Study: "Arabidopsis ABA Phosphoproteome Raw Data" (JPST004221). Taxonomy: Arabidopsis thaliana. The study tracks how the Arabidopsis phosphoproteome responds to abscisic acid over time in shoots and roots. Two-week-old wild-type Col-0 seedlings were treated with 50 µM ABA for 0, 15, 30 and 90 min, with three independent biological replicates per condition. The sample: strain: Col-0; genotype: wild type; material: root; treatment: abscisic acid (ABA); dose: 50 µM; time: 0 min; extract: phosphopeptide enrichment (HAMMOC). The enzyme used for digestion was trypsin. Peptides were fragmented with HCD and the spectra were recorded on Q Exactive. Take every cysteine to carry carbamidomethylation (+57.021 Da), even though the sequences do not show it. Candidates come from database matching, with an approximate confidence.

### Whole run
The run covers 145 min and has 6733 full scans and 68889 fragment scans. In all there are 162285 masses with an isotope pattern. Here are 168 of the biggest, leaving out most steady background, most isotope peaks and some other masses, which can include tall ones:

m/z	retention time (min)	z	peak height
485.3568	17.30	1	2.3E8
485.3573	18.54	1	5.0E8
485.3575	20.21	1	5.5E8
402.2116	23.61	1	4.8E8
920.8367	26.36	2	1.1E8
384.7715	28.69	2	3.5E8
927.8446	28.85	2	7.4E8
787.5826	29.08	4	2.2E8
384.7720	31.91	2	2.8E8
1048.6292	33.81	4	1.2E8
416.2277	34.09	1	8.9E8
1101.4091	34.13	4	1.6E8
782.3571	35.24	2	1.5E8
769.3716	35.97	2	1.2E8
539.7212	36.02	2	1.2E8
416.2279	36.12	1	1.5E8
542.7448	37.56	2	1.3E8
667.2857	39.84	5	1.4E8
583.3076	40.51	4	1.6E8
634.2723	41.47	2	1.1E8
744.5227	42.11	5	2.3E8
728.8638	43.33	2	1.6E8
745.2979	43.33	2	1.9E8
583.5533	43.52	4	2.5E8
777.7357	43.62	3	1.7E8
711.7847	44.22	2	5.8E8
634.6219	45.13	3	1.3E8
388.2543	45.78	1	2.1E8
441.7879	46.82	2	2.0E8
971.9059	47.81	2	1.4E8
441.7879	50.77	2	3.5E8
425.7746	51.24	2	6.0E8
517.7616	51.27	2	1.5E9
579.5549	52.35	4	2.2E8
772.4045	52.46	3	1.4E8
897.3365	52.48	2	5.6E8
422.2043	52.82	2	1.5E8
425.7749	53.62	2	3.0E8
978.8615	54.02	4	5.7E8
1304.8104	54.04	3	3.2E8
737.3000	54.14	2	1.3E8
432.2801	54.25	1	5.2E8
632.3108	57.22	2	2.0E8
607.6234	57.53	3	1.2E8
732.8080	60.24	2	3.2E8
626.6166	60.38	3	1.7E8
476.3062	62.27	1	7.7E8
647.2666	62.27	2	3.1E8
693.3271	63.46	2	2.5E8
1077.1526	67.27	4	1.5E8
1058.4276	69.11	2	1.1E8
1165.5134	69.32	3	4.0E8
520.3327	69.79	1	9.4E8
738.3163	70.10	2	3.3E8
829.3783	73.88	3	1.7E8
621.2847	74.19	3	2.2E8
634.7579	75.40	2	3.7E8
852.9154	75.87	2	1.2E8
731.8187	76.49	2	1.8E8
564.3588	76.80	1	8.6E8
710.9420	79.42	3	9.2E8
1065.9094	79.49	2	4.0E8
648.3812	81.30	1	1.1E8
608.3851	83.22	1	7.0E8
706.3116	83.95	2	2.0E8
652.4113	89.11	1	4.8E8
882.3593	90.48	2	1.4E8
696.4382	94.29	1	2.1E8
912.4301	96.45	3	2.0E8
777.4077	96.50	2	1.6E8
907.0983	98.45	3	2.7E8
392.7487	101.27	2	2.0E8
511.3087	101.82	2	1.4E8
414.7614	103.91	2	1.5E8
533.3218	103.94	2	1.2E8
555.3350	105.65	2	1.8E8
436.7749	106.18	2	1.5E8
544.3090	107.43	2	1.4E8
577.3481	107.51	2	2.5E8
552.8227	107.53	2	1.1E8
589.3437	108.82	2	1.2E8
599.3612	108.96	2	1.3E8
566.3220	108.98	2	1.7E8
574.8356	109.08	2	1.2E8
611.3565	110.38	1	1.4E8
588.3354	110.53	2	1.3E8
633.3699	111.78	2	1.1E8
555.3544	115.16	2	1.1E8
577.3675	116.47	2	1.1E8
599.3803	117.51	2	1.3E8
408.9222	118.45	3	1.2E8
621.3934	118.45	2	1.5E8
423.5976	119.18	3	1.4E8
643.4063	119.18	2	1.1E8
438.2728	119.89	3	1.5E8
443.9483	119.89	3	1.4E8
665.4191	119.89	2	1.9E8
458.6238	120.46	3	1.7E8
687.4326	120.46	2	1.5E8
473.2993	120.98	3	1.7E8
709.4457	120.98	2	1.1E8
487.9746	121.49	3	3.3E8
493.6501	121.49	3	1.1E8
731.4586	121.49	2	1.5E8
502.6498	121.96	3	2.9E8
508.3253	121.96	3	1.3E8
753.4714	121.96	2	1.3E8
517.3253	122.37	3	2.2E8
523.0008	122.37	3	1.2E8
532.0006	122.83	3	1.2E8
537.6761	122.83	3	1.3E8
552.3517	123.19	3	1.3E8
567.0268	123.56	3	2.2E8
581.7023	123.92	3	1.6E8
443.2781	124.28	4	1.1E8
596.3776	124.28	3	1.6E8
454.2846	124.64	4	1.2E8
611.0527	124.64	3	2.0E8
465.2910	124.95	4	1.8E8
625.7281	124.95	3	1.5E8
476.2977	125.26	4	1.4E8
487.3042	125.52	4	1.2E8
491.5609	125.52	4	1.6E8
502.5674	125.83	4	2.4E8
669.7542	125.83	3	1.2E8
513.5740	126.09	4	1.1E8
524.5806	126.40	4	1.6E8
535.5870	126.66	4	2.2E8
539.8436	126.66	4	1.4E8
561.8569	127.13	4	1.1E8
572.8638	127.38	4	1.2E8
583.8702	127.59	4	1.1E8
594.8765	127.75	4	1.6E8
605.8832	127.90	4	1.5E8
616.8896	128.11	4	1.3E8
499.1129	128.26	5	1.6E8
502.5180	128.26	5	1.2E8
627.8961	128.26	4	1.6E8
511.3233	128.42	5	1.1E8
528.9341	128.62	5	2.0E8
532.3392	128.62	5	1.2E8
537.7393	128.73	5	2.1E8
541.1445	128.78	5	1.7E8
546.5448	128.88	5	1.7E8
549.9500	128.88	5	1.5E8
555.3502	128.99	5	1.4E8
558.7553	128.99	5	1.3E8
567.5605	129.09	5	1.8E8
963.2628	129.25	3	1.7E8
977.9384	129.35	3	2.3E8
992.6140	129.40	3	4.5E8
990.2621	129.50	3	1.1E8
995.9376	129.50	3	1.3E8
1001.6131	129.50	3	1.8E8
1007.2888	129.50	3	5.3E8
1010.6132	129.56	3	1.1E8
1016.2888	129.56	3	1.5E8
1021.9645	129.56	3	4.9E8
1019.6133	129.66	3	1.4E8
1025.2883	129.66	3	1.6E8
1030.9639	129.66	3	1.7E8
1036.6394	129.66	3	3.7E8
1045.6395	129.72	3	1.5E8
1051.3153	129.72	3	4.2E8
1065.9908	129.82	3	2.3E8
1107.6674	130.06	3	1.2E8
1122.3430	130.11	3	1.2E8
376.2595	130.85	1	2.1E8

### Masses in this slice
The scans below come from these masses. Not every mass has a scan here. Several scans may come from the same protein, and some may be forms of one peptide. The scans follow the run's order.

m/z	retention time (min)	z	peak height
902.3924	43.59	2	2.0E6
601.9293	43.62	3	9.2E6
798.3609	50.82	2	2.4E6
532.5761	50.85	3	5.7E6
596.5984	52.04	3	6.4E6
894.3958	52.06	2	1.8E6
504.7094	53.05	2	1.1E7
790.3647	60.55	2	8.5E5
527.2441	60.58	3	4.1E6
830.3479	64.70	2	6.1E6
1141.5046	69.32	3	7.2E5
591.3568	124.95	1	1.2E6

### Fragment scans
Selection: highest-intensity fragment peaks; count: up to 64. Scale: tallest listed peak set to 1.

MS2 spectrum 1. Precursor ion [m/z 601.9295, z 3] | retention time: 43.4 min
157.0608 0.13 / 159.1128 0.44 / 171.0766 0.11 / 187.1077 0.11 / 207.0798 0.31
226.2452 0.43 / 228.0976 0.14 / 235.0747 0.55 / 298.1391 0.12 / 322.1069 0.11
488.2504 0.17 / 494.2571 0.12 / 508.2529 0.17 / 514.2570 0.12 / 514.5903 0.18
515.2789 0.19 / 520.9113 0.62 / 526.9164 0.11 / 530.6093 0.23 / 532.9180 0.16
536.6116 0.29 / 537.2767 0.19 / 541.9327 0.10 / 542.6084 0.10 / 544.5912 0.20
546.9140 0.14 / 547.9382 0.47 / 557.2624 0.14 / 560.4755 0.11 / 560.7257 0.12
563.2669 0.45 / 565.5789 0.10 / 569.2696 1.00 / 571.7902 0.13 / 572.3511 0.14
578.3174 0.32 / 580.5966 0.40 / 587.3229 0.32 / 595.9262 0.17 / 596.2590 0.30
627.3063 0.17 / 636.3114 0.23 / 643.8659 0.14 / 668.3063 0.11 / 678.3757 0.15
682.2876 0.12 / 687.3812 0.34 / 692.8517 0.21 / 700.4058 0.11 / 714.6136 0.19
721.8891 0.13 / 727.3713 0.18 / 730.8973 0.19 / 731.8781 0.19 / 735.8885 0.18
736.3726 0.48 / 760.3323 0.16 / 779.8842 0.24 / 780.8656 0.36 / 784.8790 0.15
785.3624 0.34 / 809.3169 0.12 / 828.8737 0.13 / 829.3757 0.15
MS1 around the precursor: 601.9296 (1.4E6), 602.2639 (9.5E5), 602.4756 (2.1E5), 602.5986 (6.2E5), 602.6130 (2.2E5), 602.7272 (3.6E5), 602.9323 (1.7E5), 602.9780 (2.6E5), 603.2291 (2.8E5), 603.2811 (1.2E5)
Peptide matches:
* M(+15.99)SSIES(+79.97)FKQS(+79.97)SLRK (prob. 55%)
* M(+15.99)SSIES(+79.97)FKQSS(+79.97)LRK (prob. 45%)
The doubt is over which residue is modified.
Source protein: ABC transporter B family member 4 (ABCB4, O80725)
Assigned peaks for the leading candidate:
537.2767 → y8²⁺
785.3624 → y12²⁺
828.8737 → y13²⁺ +S
235.0747 → b2 +M(+15.99)S
322.1069 → b3 +S
572.3511 → y5-H3PO4
700.4058 → y6-H3PO4
571.7902 → y9-H3PO4²⁺
636.3114 → y10-H3PO4²⁺
692.8517 → y11-H3PO4²⁺
736.3726 → y12-H3PO4²⁺
779.8842 → y13-H3PO4²⁺
171.0766 → b2-CH4SO
207.0798 → a2
569.2696 → precursor-H3PO4³⁺
580.5966 → precursor-CH4SO³⁺
595.9262 → precursor-H2O³⁺
596.2590 → precursor-NH3³⁺
829.3757 → y13²⁺ 13C

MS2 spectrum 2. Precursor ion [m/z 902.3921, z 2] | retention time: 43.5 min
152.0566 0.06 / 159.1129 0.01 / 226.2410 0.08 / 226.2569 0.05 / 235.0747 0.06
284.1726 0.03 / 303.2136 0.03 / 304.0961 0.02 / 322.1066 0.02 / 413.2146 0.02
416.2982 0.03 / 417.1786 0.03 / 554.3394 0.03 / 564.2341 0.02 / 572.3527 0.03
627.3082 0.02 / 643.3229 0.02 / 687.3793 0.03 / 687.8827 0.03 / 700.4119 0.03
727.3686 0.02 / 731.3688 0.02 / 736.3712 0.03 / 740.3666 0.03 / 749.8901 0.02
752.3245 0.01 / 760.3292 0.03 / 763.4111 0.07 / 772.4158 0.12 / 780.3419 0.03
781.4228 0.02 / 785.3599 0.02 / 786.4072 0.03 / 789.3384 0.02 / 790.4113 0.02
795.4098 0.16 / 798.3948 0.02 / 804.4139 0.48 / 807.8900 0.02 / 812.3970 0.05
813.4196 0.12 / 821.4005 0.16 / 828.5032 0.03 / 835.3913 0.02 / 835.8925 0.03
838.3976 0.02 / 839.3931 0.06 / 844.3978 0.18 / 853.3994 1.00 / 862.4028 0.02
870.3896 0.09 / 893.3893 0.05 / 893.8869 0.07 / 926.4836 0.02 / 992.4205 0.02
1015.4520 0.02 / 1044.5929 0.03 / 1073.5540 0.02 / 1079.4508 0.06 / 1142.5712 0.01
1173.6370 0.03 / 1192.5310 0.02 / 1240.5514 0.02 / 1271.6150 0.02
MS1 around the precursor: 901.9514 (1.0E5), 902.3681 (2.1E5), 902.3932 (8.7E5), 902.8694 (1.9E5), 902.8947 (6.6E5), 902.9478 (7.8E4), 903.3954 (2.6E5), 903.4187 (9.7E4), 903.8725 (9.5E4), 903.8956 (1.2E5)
Peptide matches:
* M(+15.99)SSIES(+79.97)FKQSS(+79.97)LRK (prob. 55%)
* M(+15.99)SSIES(+79.97)FKQS(+79.97)SLRK (prob. 40%)
The doubt is over which residue is modified.
Source protein: ABC transporter B family member 4 (ABCB4, O80725)
Assigned peaks for the leading candidate:
303.2136 → y2 +RK
416.2982 → y3 +L
798.3948 → y6 +QSS(+79.97)
926.4836 → y7 +K
1073.5540 → y8 +F
1240.5514 → y9 +S(+79.97)
785.3599 → y12²⁺ +SIE
235.0747 → b2 +M(+15.99)S
322.1066 → b3 +S
564.2341 → b5 +IE
572.3527 → y5-H3PO4
700.4119 → y6-H3PO4
828.5032 → y7-H3PO4
1142.5712 → y9-H3PO4
1271.6150 → y10-H3PO4
736.3712 → y12-H3PO4²⁺
304.0961 → b3-H2O
417.1786 → b4-H2O
780.3419 → b13-H3PO4²⁺
853.3994 → precursor-H3PO4²⁺
870.3896 → precursor-CH4SO²⁺
893.3893 → precursor-H2O²⁺
893.8869 → precursor-NH3²⁺

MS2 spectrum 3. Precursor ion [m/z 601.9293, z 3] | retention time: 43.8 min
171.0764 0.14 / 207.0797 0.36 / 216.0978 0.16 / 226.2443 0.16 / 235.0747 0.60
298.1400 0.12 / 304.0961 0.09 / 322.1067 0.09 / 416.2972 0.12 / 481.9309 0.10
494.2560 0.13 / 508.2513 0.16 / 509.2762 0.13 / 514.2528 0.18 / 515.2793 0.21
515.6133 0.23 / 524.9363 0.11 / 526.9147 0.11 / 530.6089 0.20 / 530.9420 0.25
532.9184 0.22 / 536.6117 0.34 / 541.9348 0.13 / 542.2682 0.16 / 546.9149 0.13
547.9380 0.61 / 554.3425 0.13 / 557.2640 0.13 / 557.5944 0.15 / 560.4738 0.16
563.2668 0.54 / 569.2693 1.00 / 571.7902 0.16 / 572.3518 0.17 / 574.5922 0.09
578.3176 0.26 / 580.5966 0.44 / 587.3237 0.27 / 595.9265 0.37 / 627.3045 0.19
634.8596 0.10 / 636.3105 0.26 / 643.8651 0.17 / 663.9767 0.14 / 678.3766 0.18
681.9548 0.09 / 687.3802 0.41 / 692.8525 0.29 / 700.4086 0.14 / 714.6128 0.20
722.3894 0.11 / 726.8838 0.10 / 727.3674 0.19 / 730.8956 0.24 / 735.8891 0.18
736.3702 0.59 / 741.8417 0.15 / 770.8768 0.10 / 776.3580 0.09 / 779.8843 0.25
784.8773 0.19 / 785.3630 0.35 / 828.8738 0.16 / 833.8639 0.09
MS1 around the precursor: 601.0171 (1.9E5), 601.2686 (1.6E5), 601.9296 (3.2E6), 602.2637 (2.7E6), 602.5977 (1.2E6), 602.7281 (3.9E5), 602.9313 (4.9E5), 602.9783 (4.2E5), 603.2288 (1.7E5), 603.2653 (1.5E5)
Peptide matches:
* M(+15.99)SSIES(+79.97)FKQSS(+79.97)LRK (prob. 50%)
* M(+15.99)SSIES(+79.97)FKQS(+79.97)SLRK (prob. 45%)
The doubt is over which residue is modified.
Source protein: ABC transporter B family member 4 (ABCB4, O80725)
Assigned peaks for the leading candidate:
416.2972 → y3 +LRK
741.8417 → y11²⁺
785.3630 → y12²⁺ +S
828.8738 → y13²⁺ +S
235.0747 → b2 +M(+15.99)S
322.1067 → b3 +S
572.3518 → y5-H3PO4
700.4086 → y6-H3PO4
571.7902 → y9-H3PO4²⁺
636.3105 → y10-H3PO4²⁺
692.8525 → y11-H3PO4²⁺
736.3702 → y12-H3PO4²⁺
776.3580 → y12-H2O²⁺
779.8843 → y13-H3PO4²⁺
171.0764 → b2-CH4SO
304.0961 → b3-H2O
207.0797 → a2
569.2693 → precursor-H3PO4³⁺
580.5966 → precursor-CH4SO³⁺
595.9265 → precursor-H2O³⁺

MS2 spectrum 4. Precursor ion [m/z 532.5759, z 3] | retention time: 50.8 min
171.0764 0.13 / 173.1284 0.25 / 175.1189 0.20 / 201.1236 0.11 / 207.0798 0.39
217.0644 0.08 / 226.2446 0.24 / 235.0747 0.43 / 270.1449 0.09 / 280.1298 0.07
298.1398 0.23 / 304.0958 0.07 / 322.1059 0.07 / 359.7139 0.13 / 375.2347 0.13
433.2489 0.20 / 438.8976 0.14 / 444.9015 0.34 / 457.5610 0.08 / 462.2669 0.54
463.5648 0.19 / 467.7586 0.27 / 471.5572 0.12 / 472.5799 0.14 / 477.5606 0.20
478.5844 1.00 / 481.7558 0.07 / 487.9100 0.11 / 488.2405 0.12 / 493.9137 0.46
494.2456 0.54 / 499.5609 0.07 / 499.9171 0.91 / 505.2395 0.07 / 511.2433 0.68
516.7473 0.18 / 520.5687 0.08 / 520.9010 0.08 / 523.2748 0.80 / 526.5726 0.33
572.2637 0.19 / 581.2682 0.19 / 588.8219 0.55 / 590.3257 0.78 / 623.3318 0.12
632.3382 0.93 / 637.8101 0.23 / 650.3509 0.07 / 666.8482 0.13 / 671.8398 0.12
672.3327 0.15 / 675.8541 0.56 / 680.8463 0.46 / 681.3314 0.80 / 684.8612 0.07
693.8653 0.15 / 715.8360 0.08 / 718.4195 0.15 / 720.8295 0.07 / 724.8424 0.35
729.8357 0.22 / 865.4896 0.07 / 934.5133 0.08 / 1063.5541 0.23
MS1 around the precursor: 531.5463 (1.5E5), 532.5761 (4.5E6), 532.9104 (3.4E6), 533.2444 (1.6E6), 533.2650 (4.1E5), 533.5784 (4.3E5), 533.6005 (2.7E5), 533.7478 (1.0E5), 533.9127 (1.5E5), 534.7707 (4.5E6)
Peptide matches:
* M(+15.99)SSIES(+79.97)FKQSSLR (prob. 99%)
Source protein: ABC transporter B family member 4 (ABCB4, O80725)
Assigned peaks:
175.1189 → y1 +R
375.2347 → y3 +SL
462.2669 → y4 +S
590.3257 → y5 +Q
718.4195 → y6 +K
359.7139 → y6²⁺
865.4896 → y7 +F
433.2489 → y7²⁺
516.7473 → y8²⁺ +S(+79.97)
581.2682 → y9²⁺ +E
637.8101 → y10²⁺ +I
681.3314 → y11²⁺ +S
724.8424 → y12²⁺ +S
235.0747 → b2 +M(+15.99)S
322.1059 → b3 +S
934.5133 → y8-H3PO4
467.7586 → y8-H3PO4²⁺
1063.5541 → y9-H3PO4
572.2637 → y9-H2O²⁺
588.8219 → y10-H3PO4²⁺
632.3382 → y11-H3PO4²⁺
675.8541 → y12-H3PO4²⁺
715.8360 → y12-H2O²⁺
171.0764 → b2-CH4SO
217.0644 → b2-H2O
304.0958 → b3-H2O
207.0798 → a2
499.9171 → precursor-H3PO4³⁺
511.2433 → precursor-CH4SO³⁺
526.5726 → precursor-H2O³⁺
173.1284 → internal SI-CO
201.1236 → internal SI

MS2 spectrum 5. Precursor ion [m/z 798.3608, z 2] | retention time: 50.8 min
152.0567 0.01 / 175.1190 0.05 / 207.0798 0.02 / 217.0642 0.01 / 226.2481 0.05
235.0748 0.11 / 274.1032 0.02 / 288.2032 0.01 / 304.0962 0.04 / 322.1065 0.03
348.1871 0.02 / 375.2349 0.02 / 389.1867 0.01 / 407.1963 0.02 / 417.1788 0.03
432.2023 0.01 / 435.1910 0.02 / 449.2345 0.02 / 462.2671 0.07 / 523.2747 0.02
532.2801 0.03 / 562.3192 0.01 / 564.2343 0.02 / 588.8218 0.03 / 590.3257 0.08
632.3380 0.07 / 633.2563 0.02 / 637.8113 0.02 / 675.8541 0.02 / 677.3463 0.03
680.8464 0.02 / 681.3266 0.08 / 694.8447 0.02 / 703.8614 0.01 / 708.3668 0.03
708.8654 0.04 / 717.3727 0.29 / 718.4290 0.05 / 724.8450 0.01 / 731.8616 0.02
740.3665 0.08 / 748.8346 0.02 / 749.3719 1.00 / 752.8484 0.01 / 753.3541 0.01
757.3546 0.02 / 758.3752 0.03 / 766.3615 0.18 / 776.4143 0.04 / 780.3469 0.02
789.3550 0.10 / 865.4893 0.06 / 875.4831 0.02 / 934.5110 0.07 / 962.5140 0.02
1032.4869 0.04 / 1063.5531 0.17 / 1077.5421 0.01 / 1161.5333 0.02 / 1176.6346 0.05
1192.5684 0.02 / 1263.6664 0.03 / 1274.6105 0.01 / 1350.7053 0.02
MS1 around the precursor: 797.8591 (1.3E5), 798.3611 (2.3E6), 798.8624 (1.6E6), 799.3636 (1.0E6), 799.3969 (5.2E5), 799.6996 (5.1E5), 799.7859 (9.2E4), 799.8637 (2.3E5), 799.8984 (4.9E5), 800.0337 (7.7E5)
Same neutral mass as scan 4, at another charge and at about the same time. Recurring here: scan 4's y1, y3, y4, y5, y7, y10²⁺, y11²⁺ and y12²⁺.
Peptide matches:
* M(+15.99)SSIES(+79.97)FKQSSLR (prob. 99%)
Source protein: ABC transporter B family member 4 (ABCB4, O80725)
Assigned peaks:
175.1190 → y1 +R
288.2032 → y2 +L
375.2349 → y3 +S
462.2671 → y4 +S
590.3257 → y5 +Q
865.4893 → y7 +FK
1032.4869 → y8 +S(+79.97)
1161.5333 → y9 +E
1274.6105 → y10 +I
637.8113 → y10²⁺
681.3266 → y11²⁺ +S
724.8450 → y12²⁺ +S
235.0748 → b2 +M(+15.99)S
322.1065 → b3 +S
435.1910 → b4 +I
564.2343 → b5 +E
934.5110 → y8-H3PO4
1063.5531 → y9-H3PO4
532.2801 → y9-H3PO4²⁺
1176.6346 → y10-H3PO4
588.8218 → y10-H3PO4²⁺
1263.6664 → y11-H3PO4
632.3380 → y11-H3PO4²⁺
1350.7053 → y12-H3PO4
675.8541 → y12-H3PO4²⁺
217.0642 → b2-H2O
304.0962 → b3-H2O
417.1788 → b4-H2O
633.2563 → b6-H3PO4
207.0798 → a2
407.1963 → a4
749.3719 → precursor-H3PO4²⁺
766.3615 → precursor-CH4SO²⁺
789.3550 → precursor-H2O²⁺
Likely co-fragmented peptide: TGDEDDSVVDLTSNK (2+, m/z 797.86): b3 274.1032, y3 348.1871, y4 449.2345, y5 562.3192, y6 677.3463, y7 776.4143, y8 875.4831, y9 962.5140, y10 1077.5421, y11 1192.5684

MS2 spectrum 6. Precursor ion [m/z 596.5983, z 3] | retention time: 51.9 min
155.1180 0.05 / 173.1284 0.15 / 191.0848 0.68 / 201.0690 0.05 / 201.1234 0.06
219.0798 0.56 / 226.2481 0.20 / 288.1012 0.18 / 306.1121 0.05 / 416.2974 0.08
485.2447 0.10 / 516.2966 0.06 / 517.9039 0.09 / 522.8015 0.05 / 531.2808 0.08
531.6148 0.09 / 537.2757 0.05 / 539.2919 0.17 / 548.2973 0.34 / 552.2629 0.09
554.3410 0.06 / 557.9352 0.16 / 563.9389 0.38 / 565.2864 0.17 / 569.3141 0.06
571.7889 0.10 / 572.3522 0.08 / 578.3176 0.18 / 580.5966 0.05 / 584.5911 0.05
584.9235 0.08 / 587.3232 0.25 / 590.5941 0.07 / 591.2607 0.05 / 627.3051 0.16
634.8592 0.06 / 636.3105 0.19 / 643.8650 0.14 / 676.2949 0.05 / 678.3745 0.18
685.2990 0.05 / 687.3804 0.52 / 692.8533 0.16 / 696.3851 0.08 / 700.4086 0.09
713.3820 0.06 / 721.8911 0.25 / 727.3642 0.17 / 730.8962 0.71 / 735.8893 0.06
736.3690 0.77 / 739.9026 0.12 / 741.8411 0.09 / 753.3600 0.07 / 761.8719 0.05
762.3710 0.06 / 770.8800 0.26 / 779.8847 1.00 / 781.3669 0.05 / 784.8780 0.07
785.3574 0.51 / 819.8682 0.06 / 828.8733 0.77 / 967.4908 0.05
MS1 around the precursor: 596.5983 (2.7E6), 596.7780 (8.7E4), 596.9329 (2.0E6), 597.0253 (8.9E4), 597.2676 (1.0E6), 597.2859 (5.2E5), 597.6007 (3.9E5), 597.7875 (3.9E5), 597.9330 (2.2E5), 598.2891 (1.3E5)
Peptide matches:
* MSSIES(+79.97)FKQSS(+79.97)LRK (prob. 60%)
* MSSIES(+79.97)FKQS(+79.97)SLRK (prob. 35%)
The doubt is over which residue is modified.
Source protein: ABC transporter B family member 4 (ABCB4, O80725)
Assigned peaks for the leading candidate:
416.2974 → y3 +LRK
537.2757 → y8²⁺
685.2990 → y10²⁺ +ES(+79.97)
741.8411 → y11²⁺ +I
785.3574 → y12²⁺ +S
828.8733 → y13²⁺ +S
219.0798 → b2 +MS
306.1121 → b3 +S
565.2864 → y4-H2O
572.3522 → y5-H3PO4
700.4086 → y6-H3PO4
781.3669 → y6-NH3
571.7889 → y9-H3PO4²⁺
636.3105 → y10-H3PO4²⁺
676.2949 → y10-H2O²⁺
692.8533 → y11-H3PO4²⁺
736.3690 → y12-H3PO4²⁺
779.8847 → y13-H3PO4²⁺
819.8682 → y13-H2O²⁺
201.0690 → b2-H2O
288.1012 → b3-H2O
191.0848 → a2
563.9389 → precursor-H3PO4³⁺
590.5941 → precursor-H2O³⁺
173.1284 → internal SI-CO
201.1234 → internal SI

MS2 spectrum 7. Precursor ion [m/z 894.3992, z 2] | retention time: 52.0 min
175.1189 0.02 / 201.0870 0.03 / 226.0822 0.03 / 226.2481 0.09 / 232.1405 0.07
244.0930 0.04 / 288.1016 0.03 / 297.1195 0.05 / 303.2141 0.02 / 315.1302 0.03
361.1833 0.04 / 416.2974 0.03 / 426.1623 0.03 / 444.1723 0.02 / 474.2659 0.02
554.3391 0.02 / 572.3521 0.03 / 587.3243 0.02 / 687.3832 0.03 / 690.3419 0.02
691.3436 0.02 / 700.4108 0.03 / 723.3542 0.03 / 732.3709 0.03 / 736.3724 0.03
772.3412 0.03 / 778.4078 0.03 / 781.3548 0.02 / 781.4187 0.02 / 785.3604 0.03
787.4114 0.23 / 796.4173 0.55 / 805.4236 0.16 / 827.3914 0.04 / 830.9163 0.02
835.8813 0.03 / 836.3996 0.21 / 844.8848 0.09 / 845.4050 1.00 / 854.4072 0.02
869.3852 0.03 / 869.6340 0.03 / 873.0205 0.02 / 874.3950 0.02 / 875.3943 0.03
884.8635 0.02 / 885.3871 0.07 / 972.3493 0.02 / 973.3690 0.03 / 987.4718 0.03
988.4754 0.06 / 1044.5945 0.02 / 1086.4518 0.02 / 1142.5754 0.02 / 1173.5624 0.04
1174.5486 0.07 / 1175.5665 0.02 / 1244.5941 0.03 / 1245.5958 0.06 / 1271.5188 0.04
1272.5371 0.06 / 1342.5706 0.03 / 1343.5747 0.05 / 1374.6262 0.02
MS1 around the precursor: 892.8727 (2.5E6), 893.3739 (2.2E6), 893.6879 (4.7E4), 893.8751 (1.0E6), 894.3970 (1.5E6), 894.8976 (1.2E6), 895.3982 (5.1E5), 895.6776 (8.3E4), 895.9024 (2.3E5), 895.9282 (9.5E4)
Peptide matches:
* MSSIES(+79.97)FKQSS(+79.97)LRK (prob. 30%)
* MSS(+79.97)IESFKQSS(+79.97)LRK (prob. 25%)
* MSSIES(+79.97)FKQS(+79.97)SLRK (prob. 20%)
* MSS(+79.97)IESFKQS(+79.97)SLRK (prob. 15%)
The doubt is over which residue is modified.
Source protein: ABC transporter B family member 4 (ABCB4, O80725)
Assigned peaks for the leading candidate:
303.2141 → y2 +RK
416.2974 → y3 +L
785.3604 → y12²⁺
572.3521 → y5-H3PO4
700.4108 → y6-H3PO4
781.3548 → y6-NH3
1142.5754 → y9-H3PO4
736.3724 → y12-H3PO4²⁺
288.1016 → b3-H2O
973.3690 → b8-NH3
772.3412 → b13-H3PO4²⁺
845.4050 → precursor-H3PO4²⁺
885.3871 → precursor-H2O²⁺

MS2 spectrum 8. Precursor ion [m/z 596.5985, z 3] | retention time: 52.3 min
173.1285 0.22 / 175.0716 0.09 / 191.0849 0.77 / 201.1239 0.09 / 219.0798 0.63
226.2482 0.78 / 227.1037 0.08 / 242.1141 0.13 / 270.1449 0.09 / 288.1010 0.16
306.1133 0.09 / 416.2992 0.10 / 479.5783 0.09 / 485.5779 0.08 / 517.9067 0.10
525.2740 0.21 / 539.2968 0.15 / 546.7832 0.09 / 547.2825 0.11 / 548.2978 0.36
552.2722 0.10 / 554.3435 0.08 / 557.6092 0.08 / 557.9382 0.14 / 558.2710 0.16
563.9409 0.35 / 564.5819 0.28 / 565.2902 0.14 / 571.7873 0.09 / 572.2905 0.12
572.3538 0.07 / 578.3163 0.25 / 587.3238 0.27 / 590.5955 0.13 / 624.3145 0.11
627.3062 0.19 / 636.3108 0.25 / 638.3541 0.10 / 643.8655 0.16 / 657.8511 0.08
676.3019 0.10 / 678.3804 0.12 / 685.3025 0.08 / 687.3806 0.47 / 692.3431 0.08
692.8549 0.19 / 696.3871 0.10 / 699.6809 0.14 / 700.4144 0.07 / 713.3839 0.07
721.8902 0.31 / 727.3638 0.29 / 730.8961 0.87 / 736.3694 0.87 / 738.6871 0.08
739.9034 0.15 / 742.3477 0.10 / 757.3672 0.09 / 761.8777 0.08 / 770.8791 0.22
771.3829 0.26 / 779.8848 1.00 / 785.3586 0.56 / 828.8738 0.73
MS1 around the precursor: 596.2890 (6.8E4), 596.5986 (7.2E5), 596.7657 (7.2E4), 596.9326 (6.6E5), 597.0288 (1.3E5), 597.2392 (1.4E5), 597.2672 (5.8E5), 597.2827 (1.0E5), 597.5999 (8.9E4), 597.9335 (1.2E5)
Peptide matches:
* MSSIES(+79.97)FKQS(+79.97)SLRK (prob. 50%)
* MSSIES(+79.97)FKQSS(+79.97)LRK (prob. 45%)
The doubt is over which residue is modified.
Source protein: ABC transporter B family member 4 (ABCB4, O80725)
Assigned peaks for the leading candidate:
416.2992 → y3 +LRK
685.3025 → y10²⁺
785.3586 → y12²⁺ +SI
828.8738 → y13²⁺ +S
219.0798 → b2 +MS
306.1133 → b3 +S
572.3538 → y5-H3PO4
700.4144 → y6-H3PO4
571.7873 → y9-H3PO4²⁺
636.3108 → y10-H3PO4²⁺
676.3019 → y10-H2O²⁺
692.8549 → y11-H3PO4²⁺
736.3694 → y12-H3PO4²⁺
779.8848 → y13-H3PO4²⁺
288.1010 → b3-H2O
191.0849 → a2
563.9409 → precursor-H3PO4³⁺
590.5955 → precursor-H2O³⁺
173.1285 → internal SI-CO
175.0716 → internal SS
201.1239 → internal SI
572.2905 → y9-H3PO4²⁺ 13C

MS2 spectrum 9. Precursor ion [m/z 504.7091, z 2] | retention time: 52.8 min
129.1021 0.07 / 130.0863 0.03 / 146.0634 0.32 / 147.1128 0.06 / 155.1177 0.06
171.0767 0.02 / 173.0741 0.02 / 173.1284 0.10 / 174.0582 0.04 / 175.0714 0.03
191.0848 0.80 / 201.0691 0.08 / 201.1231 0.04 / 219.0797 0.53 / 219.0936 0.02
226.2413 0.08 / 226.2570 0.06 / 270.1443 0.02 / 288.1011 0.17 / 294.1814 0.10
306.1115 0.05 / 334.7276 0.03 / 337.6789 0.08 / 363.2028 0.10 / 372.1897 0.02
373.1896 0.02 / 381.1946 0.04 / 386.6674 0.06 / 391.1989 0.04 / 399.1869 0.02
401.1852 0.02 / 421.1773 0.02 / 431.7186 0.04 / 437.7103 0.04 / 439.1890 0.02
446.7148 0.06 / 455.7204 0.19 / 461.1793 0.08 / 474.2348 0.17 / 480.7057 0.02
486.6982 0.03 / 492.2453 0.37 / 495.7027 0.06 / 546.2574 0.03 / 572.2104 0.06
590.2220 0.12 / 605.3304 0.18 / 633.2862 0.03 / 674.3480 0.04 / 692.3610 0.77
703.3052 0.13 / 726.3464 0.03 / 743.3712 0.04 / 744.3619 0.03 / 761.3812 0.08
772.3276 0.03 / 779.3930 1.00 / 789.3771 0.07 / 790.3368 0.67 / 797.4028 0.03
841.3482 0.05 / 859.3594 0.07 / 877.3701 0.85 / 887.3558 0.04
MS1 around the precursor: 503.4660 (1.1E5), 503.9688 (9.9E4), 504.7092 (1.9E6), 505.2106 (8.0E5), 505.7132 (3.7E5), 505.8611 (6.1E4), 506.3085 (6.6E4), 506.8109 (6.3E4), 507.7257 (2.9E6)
Peptide matches:
* MSSIES(+79.97)FK (prob. 99%)
Source protein: ABC transporter B family member 4 (ABCB4, O80725)
Assigned peaks:
147.1128 → y1 +K
294.1814 → y2 +F
461.1793 → y3 +S(+79.97)
590.2220 → y4 +E
703.3052 → y5 +I
790.3368 → y6 +S
877.3701 → y7 +S
439.1890 → y7²⁺
219.0797 → b2 +MS
306.1115 → b3 +S
129.1021 → y1-H2O
130.0863 → y1-NH3
363.2028 → y3-H3PO4
492.2453 → y4-H3PO4
572.2104 → y4-H2O
605.3304 → y5-H3PO4
692.3610 → y6-H3PO4
772.3276 → y6-H2O
386.6674 → y6-H2O²⁺
779.3930 → y7-H3PO4
859.3594 → y7-H2O
201.0691 → b2-H2O
288.1011 → b3-H2O
401.1852 → b4-H2O
191.0848 → a2
455.7204 → precursor-H3PO4²⁺
495.7027 → precursor-H2O²⁺
173.1284 → internal SI-CO
175.0714 → internal SS
201.1231 → internal SI

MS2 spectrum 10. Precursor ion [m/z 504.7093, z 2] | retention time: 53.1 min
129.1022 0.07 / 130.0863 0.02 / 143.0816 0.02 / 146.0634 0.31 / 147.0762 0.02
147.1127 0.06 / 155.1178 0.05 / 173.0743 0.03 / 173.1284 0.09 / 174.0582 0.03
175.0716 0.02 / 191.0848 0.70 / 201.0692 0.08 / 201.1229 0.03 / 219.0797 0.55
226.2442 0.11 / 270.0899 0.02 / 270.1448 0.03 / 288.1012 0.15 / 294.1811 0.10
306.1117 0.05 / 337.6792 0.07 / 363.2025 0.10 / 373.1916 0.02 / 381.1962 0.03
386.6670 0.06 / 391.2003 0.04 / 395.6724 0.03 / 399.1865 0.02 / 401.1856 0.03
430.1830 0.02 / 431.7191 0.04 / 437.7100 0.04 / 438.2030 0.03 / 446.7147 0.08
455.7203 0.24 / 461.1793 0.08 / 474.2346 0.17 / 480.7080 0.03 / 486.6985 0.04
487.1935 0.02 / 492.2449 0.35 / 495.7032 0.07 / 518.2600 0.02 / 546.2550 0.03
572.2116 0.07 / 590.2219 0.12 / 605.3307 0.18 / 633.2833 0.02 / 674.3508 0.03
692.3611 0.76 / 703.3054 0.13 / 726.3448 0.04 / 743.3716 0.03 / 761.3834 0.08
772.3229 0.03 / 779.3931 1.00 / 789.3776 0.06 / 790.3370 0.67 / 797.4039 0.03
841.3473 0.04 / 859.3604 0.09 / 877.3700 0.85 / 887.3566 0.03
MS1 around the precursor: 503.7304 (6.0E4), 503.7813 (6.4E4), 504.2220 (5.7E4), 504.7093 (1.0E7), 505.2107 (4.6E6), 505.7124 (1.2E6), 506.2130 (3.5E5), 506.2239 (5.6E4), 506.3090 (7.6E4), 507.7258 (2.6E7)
The same precursor as scan 9 and at about the same time. Shared peaks include scan 9's b3, y1, y2, y3, y4, y5, y6 and y7.
Peptide matches:
* MSSIES(+79.97)FK (prob. 99%)
Source protein: ABC transporter B family member 4 (ABCB4, O80725)
Assigned peaks:
147.1127 → y1 +K
294.1811 → y2 +F
461.1793 → y3 +S(+79.97)
590.2219 → y4 +E
703.3054 → y5 +I
790.3370 → y6 +S
395.6724 → y6²⁺
877.3700 → y7 +S
219.0797 → b2 +MS
306.1117 → b3 +S
129.1022 → y1-H2O
130.0863 → y1-NH3
363.2025 → y3-H3PO4
492.2449 → y4-H3PO4
572.2116 → y4-H2O
605.3307 → y5-H3PO4
692.3611 → y6-H3PO4
772.3229 → y6-H2O
386.6670 → y6-H2O²⁺
779.3931 → y7-H3PO4
859.3604 → y7-H2O
430.1830 → y7-H2O²⁺
201.0692 → b2-H2O
288.1012 → b3-H2O
401.1856 → b4-H2O
191.0848 → a2
455.7203 → precursor-H3PO4²⁺
495.7032 → precursor-H2O²⁺
147.0762 → internal SS-CO
173.1284 → internal SI-CO
175.0716 → internal SS
201.1229 → internal SI

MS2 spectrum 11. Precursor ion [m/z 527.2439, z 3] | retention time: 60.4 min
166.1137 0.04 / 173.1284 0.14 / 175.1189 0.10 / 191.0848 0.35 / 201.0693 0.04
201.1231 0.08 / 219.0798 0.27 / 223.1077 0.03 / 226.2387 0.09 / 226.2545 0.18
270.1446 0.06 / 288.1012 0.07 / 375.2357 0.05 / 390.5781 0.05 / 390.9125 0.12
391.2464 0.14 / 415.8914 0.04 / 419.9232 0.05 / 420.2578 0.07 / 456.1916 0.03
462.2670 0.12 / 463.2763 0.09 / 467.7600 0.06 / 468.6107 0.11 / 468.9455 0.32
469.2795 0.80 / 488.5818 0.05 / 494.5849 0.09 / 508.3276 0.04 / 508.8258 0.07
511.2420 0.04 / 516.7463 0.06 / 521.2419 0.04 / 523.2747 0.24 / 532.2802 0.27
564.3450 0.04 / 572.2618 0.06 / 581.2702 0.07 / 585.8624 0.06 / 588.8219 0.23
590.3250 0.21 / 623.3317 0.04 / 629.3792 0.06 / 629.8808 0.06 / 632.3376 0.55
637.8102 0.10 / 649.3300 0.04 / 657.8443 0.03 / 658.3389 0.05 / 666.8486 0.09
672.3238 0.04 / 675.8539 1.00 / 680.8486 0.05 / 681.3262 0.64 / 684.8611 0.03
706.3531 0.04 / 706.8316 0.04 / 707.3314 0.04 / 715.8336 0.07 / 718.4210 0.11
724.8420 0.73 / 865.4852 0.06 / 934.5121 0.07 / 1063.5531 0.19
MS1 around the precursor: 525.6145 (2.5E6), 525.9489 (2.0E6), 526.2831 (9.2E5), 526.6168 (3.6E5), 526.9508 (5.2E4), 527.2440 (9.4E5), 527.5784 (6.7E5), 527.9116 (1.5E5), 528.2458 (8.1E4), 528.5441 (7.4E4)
Compared with scan 4, this peptide measures about 16.00 Da lighter. The peaks in common include that scan's y5, y6, y7, y8²⁺, y9²⁺, y10²⁺, y11²⁺ and y12²⁺. Moved by the same mass: scan 4's b2 to 219.0798.
Peptide matches:
* MSSIES(+79.97)FKQSSLR (prob. 99%)
Source protein: ABC transporter B family member 4 (ABCB4, O80725)
Assigned peaks:
175.1189 → y1 +R
375.2357 → y3 +SL
462.2670 → y4 +S
590.3250 → y5 +Q
718.4210 → y6 +K
865.4852 → y7 +F
516.7463 → y8²⁺ +S(+79.97)
581.2702 → y9²⁺ +E
637.8102 → y10²⁺ +I
681.3262 → y11²⁺ +S
724.8420 → y12²⁺ +S
219.0798 → b2 +MS
934.5121 → y8-H3PO4
467.7600 → y8-H3PO4²⁺
1063.5531 → y9-H3PO4
532.2802 → y9-H3PO4²⁺
572.2618 → y9-H2O²⁺
588.8219 → y10-H3PO4²⁺
632.3376 → y11-H3PO4²⁺
672.3238 → y11-H2O²⁺
675.8539 → y12-H3PO4²⁺
715.8336 → y12-H2O²⁺
201.0693 → b2-H2O
288.1012 → b3-H2O
191.0848 → a2
494.5849 → precursor-H3PO4³⁺
521.2419 → precursor-H2O³⁺
173.1284 → internal SI-CO
201.1231 → internal SI

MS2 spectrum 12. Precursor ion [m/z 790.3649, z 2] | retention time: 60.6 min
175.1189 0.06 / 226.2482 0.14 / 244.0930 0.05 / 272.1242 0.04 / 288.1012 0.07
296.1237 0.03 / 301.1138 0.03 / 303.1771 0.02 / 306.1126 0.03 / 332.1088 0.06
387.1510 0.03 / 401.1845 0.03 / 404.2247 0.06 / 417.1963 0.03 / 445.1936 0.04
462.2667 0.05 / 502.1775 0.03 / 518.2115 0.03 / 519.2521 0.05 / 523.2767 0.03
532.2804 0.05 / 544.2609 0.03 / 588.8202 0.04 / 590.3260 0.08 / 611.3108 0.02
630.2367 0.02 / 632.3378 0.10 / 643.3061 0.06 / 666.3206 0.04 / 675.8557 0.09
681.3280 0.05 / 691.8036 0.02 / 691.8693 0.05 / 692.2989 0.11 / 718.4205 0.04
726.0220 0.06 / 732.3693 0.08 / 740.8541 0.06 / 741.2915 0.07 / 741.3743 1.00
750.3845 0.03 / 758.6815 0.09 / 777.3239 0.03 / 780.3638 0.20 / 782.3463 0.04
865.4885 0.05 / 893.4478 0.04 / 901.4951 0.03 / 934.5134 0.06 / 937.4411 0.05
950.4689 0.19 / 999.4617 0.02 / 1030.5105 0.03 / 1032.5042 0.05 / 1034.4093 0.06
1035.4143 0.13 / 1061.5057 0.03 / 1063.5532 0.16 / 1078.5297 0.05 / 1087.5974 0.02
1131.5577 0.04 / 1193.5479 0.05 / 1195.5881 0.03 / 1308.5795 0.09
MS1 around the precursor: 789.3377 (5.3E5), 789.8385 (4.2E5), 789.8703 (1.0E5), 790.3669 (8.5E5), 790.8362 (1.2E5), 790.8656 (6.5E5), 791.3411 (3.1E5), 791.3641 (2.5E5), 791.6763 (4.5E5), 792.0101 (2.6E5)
The same neutral mass as scan 11, at another charge and at about the same time. Shared peaks include that scan's y1, y4, y5, y6, y7 and y11²⁺.
Peptide matches:
* MSSIES(+79.97)FKQSSLR (prob. 99%)
Source protein: ABC transporter B family member 4 (ABCB4, O80725)
Assigned peaks:
175.1189 → y1 +R
462.2667 → y4 +SSL
590.3260 → y5 +Q
718.4205 → y6 +K
865.4885 → y7 +F
681.3280 → y11²⁺
306.1126 → b3 +MSS
934.5134 → y8-H3PO4
1063.5532 → y9-H3PO4
532.2804 → y9-H3PO4²⁺
588.8202 → y10-H3PO4²⁺
632.3378 → y11-H3PO4²⁺
675.8557 → y12-H3PO4²⁺
288.1012 → b3-H2O
401.1845 → b4-H2O
741.3743 → precursor-H3PO4²⁺
417.1963 → internal SSIE

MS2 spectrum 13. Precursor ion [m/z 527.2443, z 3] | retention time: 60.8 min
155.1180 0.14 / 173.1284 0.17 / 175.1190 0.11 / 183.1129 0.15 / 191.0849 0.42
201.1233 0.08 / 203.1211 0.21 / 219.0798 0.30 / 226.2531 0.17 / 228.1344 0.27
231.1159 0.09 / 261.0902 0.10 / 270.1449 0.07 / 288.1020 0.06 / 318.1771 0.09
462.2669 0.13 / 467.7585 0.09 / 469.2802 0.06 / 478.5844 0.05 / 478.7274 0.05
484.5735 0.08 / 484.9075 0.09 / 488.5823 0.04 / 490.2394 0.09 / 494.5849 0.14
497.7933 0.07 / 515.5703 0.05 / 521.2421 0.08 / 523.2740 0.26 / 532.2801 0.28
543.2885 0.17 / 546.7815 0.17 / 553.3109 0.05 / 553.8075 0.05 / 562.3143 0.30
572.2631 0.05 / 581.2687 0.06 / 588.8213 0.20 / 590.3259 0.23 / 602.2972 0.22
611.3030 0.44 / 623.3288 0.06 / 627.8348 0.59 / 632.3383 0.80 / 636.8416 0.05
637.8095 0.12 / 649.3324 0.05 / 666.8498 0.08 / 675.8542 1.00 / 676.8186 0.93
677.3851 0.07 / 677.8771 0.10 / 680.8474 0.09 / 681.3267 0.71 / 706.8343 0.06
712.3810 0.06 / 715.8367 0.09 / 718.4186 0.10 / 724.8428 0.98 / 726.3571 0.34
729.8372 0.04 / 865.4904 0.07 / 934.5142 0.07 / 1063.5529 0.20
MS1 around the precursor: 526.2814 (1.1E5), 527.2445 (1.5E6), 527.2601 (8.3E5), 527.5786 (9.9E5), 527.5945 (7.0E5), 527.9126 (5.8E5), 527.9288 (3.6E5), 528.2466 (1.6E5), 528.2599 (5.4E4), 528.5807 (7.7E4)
The same precursor as scan 11 and at about the same time. Recurring here: that scan's y4, y5, y6, y7, y9²⁺, y10²⁺, y11²⁺ and y12²⁺.
Peptide matches:
* MSSIES(+79.97)FKQSSLR (prob. 99%)
Source protein: ABC transporter B family member 4 (ABCB4, O80725)
Assigned peaks:
175.1190 → y1 +R
462.2669 → y4 +SSL
590.3259 → y5 +Q
718.4186 → y6 +K
865.4904 → y7 +F
581.2687 → y9²⁺ +ES(+79.97)
637.8095 → y10²⁺ +I
681.3267 → y11²⁺ +S
724.8428 → y12²⁺ +S
219.0798 → b2 +MS
934.5142 → y8-H3PO4
467.7585 → y8-H3PO4²⁺
1063.5529 → y9-H3PO4
532.2801 → y9-H3PO4²⁺
572.2631 → y9-H2O²⁺
588.8213 → y10-H3PO4²⁺
632.3383 → y11-H3PO4²⁺
675.8542 → y12-H3PO4²⁺
715.8367 → y12-H2O²⁺
288.1020 → b3-H2O
191.0849 → a2
494.5849 → precursor-H3PO4³⁺
521.2421 → precursor-H2O³⁺
173.1284 → internal SI-CO
183.1129 → internal SI-H2O
201.1233 → internal SI

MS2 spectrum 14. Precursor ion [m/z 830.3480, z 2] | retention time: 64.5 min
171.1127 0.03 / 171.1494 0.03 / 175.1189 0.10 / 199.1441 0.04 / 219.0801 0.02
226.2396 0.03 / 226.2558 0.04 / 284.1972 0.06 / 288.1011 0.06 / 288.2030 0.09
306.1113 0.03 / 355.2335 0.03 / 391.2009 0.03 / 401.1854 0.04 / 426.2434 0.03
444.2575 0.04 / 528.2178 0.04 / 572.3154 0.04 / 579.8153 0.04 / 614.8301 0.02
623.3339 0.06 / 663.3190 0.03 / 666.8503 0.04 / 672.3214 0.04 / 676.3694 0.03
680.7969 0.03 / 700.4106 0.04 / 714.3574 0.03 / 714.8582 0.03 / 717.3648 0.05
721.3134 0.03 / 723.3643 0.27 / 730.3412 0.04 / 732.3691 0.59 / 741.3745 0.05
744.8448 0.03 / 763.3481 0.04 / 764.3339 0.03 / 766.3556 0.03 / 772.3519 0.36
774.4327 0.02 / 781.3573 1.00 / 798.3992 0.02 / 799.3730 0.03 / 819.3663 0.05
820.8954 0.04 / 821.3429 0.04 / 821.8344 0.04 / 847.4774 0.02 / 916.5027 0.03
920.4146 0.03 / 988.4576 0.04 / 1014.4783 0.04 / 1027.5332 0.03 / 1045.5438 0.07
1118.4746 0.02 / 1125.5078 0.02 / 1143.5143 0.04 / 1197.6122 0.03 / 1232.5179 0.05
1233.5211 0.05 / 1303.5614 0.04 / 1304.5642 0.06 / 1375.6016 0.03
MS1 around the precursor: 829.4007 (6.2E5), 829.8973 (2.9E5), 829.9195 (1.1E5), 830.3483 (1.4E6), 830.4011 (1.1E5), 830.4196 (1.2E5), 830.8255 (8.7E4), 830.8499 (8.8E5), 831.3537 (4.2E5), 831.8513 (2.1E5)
Against scan 12, this peptide measures about 79.97 Da heavier. Shared peaks include that scan's b3 and y1. Moved by the same mass, divided by the ion's charge: scan 12's y6 to 798.3992, y11²⁺ to 721.3134.
Peptide matches:
* MSSIES(+79.97)FKQSS(+79.97)LR (prob. 60%)
* MSSIES(+79.97)FKQS(+79.97)SLR (prob. 40%)
The doubt is over which residue is modified.
Source protein: ABC transporter B family member 4 (ABCB4, O80725)
Assigned peaks for the leading candidate:
175.1189 → y1 +R
288.2030 → y2 +L
798.3992 → y6
721.3134 → y11²⁺
219.0801 → b2 +MS
306.1113 → b3 +S
1118.4746 → b9
444.2575 → y4-H3PO4
572.3154 → y5-H3PO4
700.4106 → y6-H3PO4
847.4774 → y7-H3PO4
1014.4783 → y8-H3PO4
1143.5143 → y9-H3PO4
672.3214 → y11-H3PO4²⁺
288.1011 → b3-H2O
401.1854 → b4-H2O
764.3339 → b7-H3PO4
781.3573 → precursor-H3PO4²⁺
821.3429 → precursor-H2O²⁺
821.8344 → precursor-NH3²⁺

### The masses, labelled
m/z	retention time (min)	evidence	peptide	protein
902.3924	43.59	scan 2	M(+15.99)SSIES(+79.97)FKQSS(+79.97)LRK (site uncertain)	ABCB4
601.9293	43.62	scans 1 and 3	M(+15.99)SSIES(+79.97)FKQS(+79.97)SLRK (site uncertain)	ABCB4
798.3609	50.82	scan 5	M(+15.99)SSIES(+79.97)FKQSSLR	ABCB4
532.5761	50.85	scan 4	M(+15.99)SSIES(+79.97)FKQSSLR	ABCB4
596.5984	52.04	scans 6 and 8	MSSIES(+79.97)FKQSS(+79.97)LRK (site uncertain)	ABCB4
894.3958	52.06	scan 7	MSSIES(+79.97)FKQSS(+79.97)LRK (site uncertain)	ABCB4
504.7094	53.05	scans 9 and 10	MSSIES(+79.97)FK	ABCB4
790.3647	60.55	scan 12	MSSIES(+79.97)FKQSSLR	ABCB4
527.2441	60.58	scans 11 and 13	MSSIES(+79.97)FKQSSLR	ABCB4
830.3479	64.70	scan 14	MSSIES(+79.97)FKQSS(+79.97)LR (site uncertain)	ABCB4
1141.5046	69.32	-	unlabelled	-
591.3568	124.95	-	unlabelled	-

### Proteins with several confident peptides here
- Scans 1, 2, 3, 4, 5, 6, 7, 8, 9, 10, 11, 12, 13 and 14: 3 peptides of ABC transporter B family member 4 (ABCB4, O80725). These scans cover residues 637-650 of its 1286 residues.